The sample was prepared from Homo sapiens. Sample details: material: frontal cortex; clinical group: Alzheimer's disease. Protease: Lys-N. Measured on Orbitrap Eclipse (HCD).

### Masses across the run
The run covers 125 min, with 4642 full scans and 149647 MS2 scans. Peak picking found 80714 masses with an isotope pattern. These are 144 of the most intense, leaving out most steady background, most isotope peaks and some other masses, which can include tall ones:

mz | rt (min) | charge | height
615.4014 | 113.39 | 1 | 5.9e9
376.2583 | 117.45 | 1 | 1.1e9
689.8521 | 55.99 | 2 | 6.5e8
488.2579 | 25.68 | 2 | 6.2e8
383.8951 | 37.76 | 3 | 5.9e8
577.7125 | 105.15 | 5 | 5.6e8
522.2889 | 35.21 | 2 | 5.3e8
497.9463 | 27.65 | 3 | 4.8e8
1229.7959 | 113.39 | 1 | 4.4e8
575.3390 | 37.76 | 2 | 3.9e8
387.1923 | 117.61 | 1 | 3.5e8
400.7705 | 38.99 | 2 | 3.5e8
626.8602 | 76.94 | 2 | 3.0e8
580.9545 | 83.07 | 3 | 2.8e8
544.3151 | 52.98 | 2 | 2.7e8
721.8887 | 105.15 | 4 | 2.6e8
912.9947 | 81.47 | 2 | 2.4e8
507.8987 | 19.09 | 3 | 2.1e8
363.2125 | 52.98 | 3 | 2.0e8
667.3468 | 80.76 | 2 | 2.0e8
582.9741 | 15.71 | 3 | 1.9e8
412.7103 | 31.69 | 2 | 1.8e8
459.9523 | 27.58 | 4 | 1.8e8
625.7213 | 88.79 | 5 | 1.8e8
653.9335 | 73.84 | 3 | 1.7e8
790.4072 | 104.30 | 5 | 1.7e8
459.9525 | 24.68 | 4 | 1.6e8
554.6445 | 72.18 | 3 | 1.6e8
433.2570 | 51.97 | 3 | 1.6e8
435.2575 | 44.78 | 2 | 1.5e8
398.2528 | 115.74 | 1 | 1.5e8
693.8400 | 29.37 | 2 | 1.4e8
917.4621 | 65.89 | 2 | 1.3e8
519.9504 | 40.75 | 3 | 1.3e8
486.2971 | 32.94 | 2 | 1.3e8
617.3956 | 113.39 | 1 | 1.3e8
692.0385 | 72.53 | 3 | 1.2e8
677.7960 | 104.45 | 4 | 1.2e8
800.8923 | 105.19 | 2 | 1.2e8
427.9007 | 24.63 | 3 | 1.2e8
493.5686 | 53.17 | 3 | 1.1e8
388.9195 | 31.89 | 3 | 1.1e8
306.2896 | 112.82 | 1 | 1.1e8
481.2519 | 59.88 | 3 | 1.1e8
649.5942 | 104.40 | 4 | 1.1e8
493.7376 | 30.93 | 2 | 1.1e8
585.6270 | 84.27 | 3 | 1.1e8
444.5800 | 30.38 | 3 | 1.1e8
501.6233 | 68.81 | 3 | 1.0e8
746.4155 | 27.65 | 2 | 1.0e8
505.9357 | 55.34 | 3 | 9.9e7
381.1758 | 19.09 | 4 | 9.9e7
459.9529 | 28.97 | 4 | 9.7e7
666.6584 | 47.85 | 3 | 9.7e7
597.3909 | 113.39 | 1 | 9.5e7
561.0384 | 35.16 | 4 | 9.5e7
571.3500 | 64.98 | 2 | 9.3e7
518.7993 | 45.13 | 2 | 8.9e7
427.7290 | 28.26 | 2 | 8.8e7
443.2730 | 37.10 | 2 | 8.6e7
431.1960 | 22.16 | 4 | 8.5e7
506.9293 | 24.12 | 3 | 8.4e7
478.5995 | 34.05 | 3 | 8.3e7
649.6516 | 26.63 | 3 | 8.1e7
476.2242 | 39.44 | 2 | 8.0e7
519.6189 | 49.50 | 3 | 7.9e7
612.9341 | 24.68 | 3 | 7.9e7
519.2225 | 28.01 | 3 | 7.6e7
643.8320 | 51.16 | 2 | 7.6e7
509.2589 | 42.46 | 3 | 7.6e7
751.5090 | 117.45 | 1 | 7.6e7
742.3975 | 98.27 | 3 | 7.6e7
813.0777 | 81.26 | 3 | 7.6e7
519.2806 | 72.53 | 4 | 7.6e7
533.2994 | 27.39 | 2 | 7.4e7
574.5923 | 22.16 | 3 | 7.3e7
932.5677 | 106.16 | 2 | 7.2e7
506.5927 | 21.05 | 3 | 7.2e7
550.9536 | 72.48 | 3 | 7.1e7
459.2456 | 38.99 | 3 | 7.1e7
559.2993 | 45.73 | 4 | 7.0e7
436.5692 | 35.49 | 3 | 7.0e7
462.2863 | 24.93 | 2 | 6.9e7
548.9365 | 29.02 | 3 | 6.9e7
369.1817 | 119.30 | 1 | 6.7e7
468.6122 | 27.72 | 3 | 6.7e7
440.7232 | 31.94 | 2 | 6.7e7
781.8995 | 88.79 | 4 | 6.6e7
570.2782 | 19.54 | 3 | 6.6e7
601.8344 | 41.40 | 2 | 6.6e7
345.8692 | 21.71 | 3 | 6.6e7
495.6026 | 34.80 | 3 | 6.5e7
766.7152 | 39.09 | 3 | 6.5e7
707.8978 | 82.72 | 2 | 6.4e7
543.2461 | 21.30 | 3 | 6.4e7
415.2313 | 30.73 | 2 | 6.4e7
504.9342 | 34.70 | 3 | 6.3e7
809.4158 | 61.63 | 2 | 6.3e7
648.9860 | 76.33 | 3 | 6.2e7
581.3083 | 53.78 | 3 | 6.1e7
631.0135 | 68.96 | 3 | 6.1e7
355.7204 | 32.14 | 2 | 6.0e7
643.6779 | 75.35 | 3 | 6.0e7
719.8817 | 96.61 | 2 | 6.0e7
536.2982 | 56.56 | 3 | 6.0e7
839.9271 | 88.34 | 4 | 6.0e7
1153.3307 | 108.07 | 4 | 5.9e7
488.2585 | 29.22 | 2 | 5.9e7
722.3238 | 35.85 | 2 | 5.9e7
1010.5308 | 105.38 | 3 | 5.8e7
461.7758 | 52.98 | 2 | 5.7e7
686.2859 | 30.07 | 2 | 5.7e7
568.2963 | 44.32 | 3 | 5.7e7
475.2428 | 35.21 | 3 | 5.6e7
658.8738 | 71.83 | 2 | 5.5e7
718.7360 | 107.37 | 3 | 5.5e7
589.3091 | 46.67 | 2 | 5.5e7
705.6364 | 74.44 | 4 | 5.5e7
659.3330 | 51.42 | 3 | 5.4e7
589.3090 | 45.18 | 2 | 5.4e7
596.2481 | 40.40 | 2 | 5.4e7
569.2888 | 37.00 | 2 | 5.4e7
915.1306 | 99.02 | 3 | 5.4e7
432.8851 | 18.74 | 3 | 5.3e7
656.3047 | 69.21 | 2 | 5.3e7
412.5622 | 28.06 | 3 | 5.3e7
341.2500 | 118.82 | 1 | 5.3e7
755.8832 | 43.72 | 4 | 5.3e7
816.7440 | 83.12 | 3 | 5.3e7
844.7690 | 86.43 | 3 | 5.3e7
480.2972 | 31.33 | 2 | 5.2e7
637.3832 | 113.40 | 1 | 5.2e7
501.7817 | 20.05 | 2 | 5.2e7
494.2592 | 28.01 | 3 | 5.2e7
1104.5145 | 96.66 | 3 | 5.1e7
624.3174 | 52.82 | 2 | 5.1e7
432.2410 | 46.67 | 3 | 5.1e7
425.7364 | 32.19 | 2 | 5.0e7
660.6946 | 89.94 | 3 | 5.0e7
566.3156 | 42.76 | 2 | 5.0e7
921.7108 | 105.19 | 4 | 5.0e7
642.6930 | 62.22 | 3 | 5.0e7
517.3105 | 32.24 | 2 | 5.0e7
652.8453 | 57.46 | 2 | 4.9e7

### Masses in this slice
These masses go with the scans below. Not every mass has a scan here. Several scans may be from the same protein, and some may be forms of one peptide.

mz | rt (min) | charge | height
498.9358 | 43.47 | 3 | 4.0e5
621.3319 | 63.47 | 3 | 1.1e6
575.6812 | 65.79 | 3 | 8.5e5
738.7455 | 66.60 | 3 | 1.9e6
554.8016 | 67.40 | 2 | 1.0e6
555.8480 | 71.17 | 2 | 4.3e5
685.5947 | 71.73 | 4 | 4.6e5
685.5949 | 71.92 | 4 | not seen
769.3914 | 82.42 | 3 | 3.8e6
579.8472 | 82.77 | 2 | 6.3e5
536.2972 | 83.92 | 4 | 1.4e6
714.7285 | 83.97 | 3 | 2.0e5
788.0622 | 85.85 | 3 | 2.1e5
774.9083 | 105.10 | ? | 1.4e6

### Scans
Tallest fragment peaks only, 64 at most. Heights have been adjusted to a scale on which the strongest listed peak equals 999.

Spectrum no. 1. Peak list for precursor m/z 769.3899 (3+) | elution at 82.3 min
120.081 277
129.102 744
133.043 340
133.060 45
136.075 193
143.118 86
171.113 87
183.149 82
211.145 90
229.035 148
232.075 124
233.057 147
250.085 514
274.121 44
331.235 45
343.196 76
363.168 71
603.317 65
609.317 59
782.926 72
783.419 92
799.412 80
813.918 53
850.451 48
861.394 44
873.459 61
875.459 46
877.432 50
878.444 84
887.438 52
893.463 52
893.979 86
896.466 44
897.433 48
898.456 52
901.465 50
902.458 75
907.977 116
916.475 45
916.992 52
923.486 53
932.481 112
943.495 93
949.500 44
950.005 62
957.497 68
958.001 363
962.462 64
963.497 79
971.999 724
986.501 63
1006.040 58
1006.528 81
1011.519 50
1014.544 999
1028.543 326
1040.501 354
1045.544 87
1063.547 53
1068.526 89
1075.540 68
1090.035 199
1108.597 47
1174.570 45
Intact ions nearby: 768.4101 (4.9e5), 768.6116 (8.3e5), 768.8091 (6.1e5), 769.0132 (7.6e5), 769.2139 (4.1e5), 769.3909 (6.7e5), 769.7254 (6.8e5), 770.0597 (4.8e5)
Likeliest peptide: VAYWRQAGLSYIRYSQIC(+57.02)A as its M+1 isotope (almost certain)
From: ATP synthase F(1) complex subunit epsilon, mitochondrial (ATP5F1E, P56381) (or a close relative)
Annotation:
- b16++, 972.00
- y2+, 250.09
- immonium C(cam), 133.04
- b17++, 1028.54
- immonium Y, 136.08
- y2-H2O+, 232.08
- b15++, 907.98
- b8+, 932.48
- b9+, 1045.54
- b2+, 171.11
- a2+, 143.12
- b16-NH3++, 963.50
- b13++, 782.93
- y3+, 363.17
- y16++, 986.50
- y15++, 893.46
- y7+, 897.43
- b7+, 875.46

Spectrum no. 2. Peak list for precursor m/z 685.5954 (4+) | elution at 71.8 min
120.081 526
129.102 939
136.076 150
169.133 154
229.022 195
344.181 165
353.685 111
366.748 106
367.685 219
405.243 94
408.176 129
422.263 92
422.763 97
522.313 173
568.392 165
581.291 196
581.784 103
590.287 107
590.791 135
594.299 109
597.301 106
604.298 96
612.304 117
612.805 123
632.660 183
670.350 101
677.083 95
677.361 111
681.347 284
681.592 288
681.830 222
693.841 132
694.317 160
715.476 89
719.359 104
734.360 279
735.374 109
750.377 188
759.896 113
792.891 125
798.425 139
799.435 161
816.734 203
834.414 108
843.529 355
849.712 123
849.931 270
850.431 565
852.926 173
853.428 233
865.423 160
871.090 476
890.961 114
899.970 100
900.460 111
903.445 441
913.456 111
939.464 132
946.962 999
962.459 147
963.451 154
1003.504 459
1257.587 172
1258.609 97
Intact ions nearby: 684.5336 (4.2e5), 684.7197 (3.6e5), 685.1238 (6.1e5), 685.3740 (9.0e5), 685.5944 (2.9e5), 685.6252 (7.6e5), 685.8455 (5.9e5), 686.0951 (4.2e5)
Likeliest peptide: KYGFTHLSTGELLREELASESERS (highly likely)
From: Adenylate kinase isoenzyme 5 (AK5, Q9Y6K8)
Annotation:
- y17++, 946.96
- immonium F, 120.08
- y23+++, 871.09
- y18++, 1003.50
- y16++, 903.45
- b6+, 734.36
- y15++ isotope, 853.43
- b6++, 367.69
- y22+++, 816.73
- y15++, 852.93
- immonium Y, 136.08
- y22++++, 612.81
- y13++, 759.90
- b5+, 597.30
Another precursor seems to contribute: KRALVFQPVAELKDQTDFEHRIP (4+), giving y4+ 522.31, b5+ 568.39, y6+ 798.43, y7+ 913.46, y10+ 1257.59

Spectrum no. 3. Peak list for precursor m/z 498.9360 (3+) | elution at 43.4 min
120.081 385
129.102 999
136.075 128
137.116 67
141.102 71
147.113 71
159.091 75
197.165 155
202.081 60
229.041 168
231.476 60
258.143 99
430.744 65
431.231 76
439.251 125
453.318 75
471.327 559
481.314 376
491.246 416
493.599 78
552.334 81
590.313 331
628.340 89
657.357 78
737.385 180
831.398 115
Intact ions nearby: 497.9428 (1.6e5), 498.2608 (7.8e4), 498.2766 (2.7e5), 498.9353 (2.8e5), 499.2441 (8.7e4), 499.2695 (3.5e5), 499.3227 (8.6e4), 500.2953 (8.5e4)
Likeliest peptide: KVKWDTFVSQEK (highly likely)
From: Adenylate kinase isoenzyme 5 (AK5, Q9Y6K8)
Annotation:
- y1-H2O+, 129.10
- y4+, 491.25
- immonium F, 120.08
- y5+, 590.31
- y6+, 737.39
- y2-H2O+, 258.14
- immonium W, 159.09
- y1+, 147.11

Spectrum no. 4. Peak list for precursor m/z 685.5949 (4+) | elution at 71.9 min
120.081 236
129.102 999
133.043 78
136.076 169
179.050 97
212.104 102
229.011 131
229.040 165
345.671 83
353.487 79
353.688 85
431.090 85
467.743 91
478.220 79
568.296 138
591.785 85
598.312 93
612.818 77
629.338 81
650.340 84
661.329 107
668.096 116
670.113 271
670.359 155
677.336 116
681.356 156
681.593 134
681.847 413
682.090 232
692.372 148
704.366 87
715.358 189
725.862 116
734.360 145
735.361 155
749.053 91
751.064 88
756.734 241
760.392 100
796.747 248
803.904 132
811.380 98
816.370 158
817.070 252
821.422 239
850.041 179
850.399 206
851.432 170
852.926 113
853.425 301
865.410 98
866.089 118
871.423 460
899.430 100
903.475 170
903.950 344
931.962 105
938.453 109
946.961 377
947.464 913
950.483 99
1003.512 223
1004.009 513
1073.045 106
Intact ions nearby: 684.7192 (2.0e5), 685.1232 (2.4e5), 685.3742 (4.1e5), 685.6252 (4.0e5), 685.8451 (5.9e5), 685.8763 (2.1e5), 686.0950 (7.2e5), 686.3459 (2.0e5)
Same precursor as scan 2 and at about the same time. Shared peaks include that scan's b6+, y15++, y17++ and y18++.
Likeliest peptide: KYGFTHLSTGELLREELASESERS (about even)
From: Adenylate kinase isoenzyme 5 (AK5, Q9Y6K8), if the peptide is right
Annotation:
- y18++ isotope, 1004.01
- y17++, 946.96
- immonium F, 120.08
- y18++, 1003.51
- immonium Y, 136.08
- b6+, 734.36
- y15++, 852.93
- y17-NH3++, 938.45
- b8++, 467.74
- y4+, 478.22

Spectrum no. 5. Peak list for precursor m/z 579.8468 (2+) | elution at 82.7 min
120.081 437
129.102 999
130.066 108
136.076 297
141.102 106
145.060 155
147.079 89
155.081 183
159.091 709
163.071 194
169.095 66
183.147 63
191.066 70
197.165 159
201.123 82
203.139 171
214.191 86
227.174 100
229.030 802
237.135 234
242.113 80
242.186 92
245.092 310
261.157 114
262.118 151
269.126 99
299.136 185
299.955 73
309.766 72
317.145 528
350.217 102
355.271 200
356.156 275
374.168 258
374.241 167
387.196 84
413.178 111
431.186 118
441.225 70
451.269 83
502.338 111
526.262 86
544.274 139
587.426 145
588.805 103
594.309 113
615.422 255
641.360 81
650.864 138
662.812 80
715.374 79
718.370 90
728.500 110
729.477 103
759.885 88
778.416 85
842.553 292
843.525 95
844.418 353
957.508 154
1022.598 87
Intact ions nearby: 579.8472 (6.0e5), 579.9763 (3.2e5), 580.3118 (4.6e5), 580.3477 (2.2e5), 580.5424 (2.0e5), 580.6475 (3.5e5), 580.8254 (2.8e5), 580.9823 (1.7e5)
Likeliest peptide: KIIFIIGGPGSG (almost certain)
From: Adenylate kinase isoenzyme 5 (AK5, Q9Y6K8)
Annotation:
- y4+, 317.15
- immonium F, 120.08
- b8+, 842.55
- y5-H2O+, 356.16
- y5+, 374.17
- b5+, 615.42
- b3+, 355.27
- y2+, 163.07
- y4-H2O+, 299.14
- internal IIF, 374.24
- y2-H2O+, 145.06
- a5+, 587.43
- y7+, 544.27
- y6+, 431.19
- b4+, 502.34
- y6-H2O+, 413.18
- b6+, 728.50
- internal GGPG, 269.13
- b2+, 242.19
- y7-H2O+, 526.26
- a2+, 214.19
- internal PGS, 242.11

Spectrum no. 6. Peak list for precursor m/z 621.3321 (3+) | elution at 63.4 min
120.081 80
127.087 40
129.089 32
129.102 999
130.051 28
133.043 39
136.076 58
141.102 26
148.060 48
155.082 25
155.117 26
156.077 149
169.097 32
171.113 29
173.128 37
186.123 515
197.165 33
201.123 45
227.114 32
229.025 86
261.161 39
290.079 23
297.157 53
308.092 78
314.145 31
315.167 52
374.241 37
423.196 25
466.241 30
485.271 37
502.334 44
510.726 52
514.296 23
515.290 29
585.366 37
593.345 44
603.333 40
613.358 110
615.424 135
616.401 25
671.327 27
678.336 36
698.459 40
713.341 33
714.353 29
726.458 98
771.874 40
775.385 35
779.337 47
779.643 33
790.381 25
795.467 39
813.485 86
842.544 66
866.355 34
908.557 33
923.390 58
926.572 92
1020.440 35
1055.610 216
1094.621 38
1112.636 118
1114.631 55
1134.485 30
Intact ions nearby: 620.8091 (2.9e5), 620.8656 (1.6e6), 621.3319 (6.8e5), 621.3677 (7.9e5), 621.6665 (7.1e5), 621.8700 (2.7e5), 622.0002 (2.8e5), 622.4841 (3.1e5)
Relative to scan 5, this peptide measures about 703.30 Da heavier. Recurring here: scan 5's b4+, b5+ and b8+. Moved by the same mass: that scan's y2+ to 866.36 (y8+ here), y4+ to 1020.44 (y10+ here), y6+ to 1134.49 (y12+ here).
Likeliest peptide: KIIFIIGGPGSGKGTQC(+57.02)E (almost certain)
From: Adenylate kinase isoenzyme 5 (AK5, Q9Y6K8)
Annotation:
- b5+, 615.42
- immonium F, 120.08
- y2+, 308.09
- b8+, 842.54
- y9+, 923.39
- y10++, 510.73
- y1+, 148.06
- y7+, 779.34
- b4+, 502.33
- immonium C(cam), 133.04
- y10+, 1020.44
- y8+, 866.36
- y12+, 1134.49
- y1-H2O+, 130.05
- y2-H2O+, 290.08

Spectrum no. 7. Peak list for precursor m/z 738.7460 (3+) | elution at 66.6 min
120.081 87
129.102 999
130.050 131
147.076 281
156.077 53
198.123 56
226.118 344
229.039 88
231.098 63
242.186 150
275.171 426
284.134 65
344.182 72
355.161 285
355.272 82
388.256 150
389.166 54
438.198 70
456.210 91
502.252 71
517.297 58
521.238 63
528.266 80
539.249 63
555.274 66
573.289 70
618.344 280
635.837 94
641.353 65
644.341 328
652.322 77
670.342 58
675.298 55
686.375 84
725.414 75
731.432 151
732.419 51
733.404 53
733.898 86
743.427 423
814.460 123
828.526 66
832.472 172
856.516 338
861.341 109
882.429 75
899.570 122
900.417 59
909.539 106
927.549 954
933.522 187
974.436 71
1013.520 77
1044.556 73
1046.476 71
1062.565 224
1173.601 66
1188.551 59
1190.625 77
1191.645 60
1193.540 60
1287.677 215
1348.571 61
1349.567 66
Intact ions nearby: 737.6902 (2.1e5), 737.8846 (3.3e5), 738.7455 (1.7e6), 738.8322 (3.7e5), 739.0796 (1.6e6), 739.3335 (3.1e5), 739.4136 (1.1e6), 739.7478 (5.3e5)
Likeliest peptide: KIITTGELAPQETTITEIKQ (almost certain)
From: Adenylate kinase isoenzyme 5 (AK5, Q9Y6K8)
Annotation:
- b9+, 927.55
- y2+, 275.17
- b7+, 743.43
- internal PQ, 226.12
- b8+, 856.52
- y11++, 644.34
- internal PQE, 355.16
- y1+, 147.08
- y5+, 618.34
- y9+, 1062.57
- y11+, 1287.68
- y8+, 933.52
- y7+, 832.47
- y6+, 731.43
- y3+, 388.26
- b2+, 242.19
- y1-NH3+, 130.05
- y7-H2O+, 814.46
- b9-H2O+, 909.54
- internal PQET, 456.21
- b3+, 355.27
- y10+, 1190.63
- b7-H2O+, 725.41
- y9-H2O+, 1044.56
- internal ITE, 344.18
- y10-NH3+, 1173.60
- b12++, 641.35
- internal ET, 231.10
- y4+, 517.30
- internal PQETTI, 670.34
- internal PQ-CO, 198.12
- internal TTGE, 389.17
- b14-H2O++, 733.40

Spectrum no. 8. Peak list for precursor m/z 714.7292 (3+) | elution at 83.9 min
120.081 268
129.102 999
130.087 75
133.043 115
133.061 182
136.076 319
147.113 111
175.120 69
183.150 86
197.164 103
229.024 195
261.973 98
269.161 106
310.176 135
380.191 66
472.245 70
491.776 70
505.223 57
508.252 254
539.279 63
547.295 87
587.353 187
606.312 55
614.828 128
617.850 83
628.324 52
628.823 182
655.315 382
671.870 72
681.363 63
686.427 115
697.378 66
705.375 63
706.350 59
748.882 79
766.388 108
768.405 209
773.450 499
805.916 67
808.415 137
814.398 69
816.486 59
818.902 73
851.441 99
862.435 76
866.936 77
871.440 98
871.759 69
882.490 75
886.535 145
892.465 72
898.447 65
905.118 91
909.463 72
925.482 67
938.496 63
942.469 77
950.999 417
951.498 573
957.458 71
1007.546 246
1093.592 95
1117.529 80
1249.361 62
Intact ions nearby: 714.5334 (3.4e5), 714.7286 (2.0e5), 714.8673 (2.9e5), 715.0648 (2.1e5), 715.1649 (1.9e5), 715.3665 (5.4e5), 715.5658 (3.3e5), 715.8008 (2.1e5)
Likeliest peptide: KIAERYGFQYISVGELLR (almost certain)
From: Adenylate kinase isoenzyme 5 (AK5, Q9Y6K8)
Annotation:
- y16++ isotope, 951.50
- y7+, 773.45
- y16++, 951.00
- immonium Y, 136.08
- immonium F, 120.08
- y17++, 1007.55
- y5+, 587.35
- b10++, 628.82
- y8+, 886.54
- y6+, 686.43
- b15++, 871.44
- b9+, 1093.59
- b9++, 547.30
- y16-NH3++, 942.47
- b15-H2O++, 862.44
- y1+, 175.12

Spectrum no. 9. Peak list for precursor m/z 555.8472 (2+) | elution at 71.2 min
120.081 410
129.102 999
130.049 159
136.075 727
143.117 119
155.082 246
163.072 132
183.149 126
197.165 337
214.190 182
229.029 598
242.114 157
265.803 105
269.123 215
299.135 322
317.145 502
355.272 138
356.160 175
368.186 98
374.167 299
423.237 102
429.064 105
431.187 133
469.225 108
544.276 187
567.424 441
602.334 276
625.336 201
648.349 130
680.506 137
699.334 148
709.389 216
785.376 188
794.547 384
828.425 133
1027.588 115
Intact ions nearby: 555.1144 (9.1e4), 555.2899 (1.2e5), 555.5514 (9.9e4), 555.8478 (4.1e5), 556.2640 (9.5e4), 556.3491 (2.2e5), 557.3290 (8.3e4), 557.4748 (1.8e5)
Likeliest peptide: KIILVIGGPGSG (almost certain)
From: Adenylate kinase isoenzyme 5 (AK5, Q9Y6K8)
Annotation:
- y4+, 317.15
- b5+, 567.42
- b8+, 794.55
- y4-H2O+, 299.14
- y5+, 374.17
- internal GGPG, 269.12
- y8-H2O+, 625.34
- y7+, 544.28
- a2+, 214.19
- y5-H2O+, 356.16
- internal PGS, 242.11
- b3+, 355.27
- b6+, 680.51
- y6+, 431.19
- y2+, 163.07

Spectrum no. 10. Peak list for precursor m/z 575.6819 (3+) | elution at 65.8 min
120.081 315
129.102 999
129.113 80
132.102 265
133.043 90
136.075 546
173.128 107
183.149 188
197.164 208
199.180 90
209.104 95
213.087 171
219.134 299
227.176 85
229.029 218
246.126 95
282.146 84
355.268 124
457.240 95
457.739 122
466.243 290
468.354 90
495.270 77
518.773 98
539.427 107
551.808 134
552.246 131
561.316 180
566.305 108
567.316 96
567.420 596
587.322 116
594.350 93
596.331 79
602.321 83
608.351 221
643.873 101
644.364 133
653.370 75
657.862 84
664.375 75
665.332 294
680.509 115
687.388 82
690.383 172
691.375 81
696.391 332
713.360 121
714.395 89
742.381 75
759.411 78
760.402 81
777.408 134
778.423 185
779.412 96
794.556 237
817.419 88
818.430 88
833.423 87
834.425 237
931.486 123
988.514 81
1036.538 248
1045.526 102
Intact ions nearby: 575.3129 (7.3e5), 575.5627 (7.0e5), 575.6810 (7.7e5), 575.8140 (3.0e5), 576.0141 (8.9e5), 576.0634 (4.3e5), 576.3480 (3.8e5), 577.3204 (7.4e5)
Compared with scan 9, the neutral mass is about 614.34 Da heavier. Shared peaks include that scan's b3+, b5+, b6+ and b8+. Moved by the same mass: that scan's y2+ to 777.41 (y8+ here), y4+ to 931.49 (y10+ here), y5+ to 988.51 (y11+ here), y6+ to 1045.53 (y12+ here).
Likeliest peptide: KIILVIGGPGSGKGTQSL (almost certain)
From: Adenylate kinase isoenzyme 5 (AK5, Q9Y6K8)
Annotation:
- b5+, 567.42
- y2+, 219.13
- y10++, 466.24
- y1+, 132.10
- y9+, 834.43
- b8+, 794.56
- y7+, 690.38
- y8+, 777.41
- b3+, 355.27
- y10+, 931.49
- y10-NH3++, 457.74
- b6+, 680.51
- a5+, 539.43
- y12+, 1045.53
- y10-H2O++, 457.24
- b4+, 468.35
- y9-NH3+ isotope, 818.43
- y9-NH3+, 817.42
- y11+, 988.51
- y8-H2O+, 759.41

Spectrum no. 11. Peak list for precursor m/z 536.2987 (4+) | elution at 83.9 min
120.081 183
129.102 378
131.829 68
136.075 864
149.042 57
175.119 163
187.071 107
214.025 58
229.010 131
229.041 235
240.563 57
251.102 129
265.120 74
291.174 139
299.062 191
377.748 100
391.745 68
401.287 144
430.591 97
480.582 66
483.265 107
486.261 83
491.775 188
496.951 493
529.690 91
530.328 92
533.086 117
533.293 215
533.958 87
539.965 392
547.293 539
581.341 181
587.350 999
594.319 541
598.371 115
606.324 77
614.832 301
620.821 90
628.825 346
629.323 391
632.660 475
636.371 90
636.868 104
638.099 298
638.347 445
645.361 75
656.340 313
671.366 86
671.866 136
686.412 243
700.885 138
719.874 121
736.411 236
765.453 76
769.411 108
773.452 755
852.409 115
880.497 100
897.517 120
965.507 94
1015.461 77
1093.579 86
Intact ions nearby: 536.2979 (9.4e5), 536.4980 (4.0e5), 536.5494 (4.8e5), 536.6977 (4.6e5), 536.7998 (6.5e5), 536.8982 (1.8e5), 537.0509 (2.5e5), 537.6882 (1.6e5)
The same neutral mass as scan 8, at another charge and at about the same time. Shared peaks include that scan's b9+, b9++, b10++, y1+, y5+, y6+ and y7+.
Likeliest peptide: KIAERYGFQYISVGELLR (almost certain)
From: Adenylate kinase isoenzyme 5 (AK5, Q9Y6K8)
Annotation:
- y5+, 587.35
- immonium Y, 136.08
- y7+, 773.45
- b9++, 547.29
- b10++ isotope, 629.32
- b10++, 628.83
- y6+, 686.41
- immonium F, 120.08
- b5-NH3+, 581.34
- y1+, 175.12
- y3+, 401.29
- b5-NH3++, 291.17
- b12-H2O++, 719.87
- b5+, 598.37
- b13-H2O++, 769.41
- b8++, 483.27
- internal GE, 187.07
- b8+, 965.51
- y4+, 530.33
- b9+, 1093.58
- b12+++, 486.26

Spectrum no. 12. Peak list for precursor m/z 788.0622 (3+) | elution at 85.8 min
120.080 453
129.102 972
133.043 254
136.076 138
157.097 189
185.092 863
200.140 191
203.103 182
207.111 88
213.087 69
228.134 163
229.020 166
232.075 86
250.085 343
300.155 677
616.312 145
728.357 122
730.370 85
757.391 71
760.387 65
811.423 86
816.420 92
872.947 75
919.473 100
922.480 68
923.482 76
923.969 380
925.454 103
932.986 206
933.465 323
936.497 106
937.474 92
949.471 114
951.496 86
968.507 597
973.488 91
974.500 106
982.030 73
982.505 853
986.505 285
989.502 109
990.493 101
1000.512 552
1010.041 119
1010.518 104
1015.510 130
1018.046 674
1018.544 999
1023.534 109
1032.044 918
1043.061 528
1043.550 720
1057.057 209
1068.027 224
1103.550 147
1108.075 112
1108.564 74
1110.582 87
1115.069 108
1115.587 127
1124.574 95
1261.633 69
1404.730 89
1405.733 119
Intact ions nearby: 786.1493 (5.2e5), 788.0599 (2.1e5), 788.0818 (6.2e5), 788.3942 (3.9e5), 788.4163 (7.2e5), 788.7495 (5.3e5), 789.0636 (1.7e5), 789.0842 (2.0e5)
Likeliest peptide: (+57.02)-VAYWRQAGLSYIRYSQIC(+57.02)A (highly likely)
From: ATP synthase F(1) complex subunit epsilon, mitochondrial (ATP5F1E, P56381) (or a close relative)
Annotation:
- a1+, 129.10
- b16++, 1000.51
- y2+, 250.09
- y16++, 986.51
- immonium C(cam), 133.04
- y17++, 1068.03
- b17++, 1057.06
- a2+, 200.14
- b1+, 157.10
- b2+, 228.13
- y18++, 1103.55
- immonium Y, 136.08
- b8+, 989.50
- b15++, 936.50
- y8+, 1010.52
- y2-H2O+, 232.08
- b13++, 811.42

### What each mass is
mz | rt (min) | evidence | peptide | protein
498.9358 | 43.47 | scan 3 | KVKWDTFVSQEK | AK5
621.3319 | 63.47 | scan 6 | KIIFIIGGPGSGKGTQC(+57.02)E | AK5
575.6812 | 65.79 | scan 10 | KIILVIGGPGSGKGTQSL | AK5
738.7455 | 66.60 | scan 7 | KIITTGELAPQETTITEIKQ | AK5
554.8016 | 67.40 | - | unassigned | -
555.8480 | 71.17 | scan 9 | KIILVIGGPGSG | AK5
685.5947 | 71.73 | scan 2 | KYGFTHLSTGELLREELASESERS | AK5
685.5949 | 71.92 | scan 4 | KYGFTHLSTGELLREELASESERS (uncertain) | AK5, if the peptide is right
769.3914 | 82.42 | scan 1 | VAYWRQAGLSYIRYSQIC(+57.02)A as its M+1 isotope | ATP5F1E (or a close relative)
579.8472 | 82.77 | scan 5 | KIIFIIGGPGSG | AK5
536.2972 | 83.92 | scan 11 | KIAERYGFQYISVGELLR | AK5
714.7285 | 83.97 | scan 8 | KIAERYGFQYISVGELLR | AK5
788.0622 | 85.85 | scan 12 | (+57.02)-VAYWRQAGLSYIRYSQIC(+57.02)A | ATP5F1E (or a close relative)
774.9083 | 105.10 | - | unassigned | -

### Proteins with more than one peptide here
- Scans 2, 3, 5, 6, 7, 8, 9, 10 and 11: 8 peptides of Adenylate kinase isoenzyme 5 (AK5, Q9Y6K8). These scans cover residues 53-64, 133-168, 185-204, 377-394 and 399-422 of its 562 residues. Scan 4 may belong here too.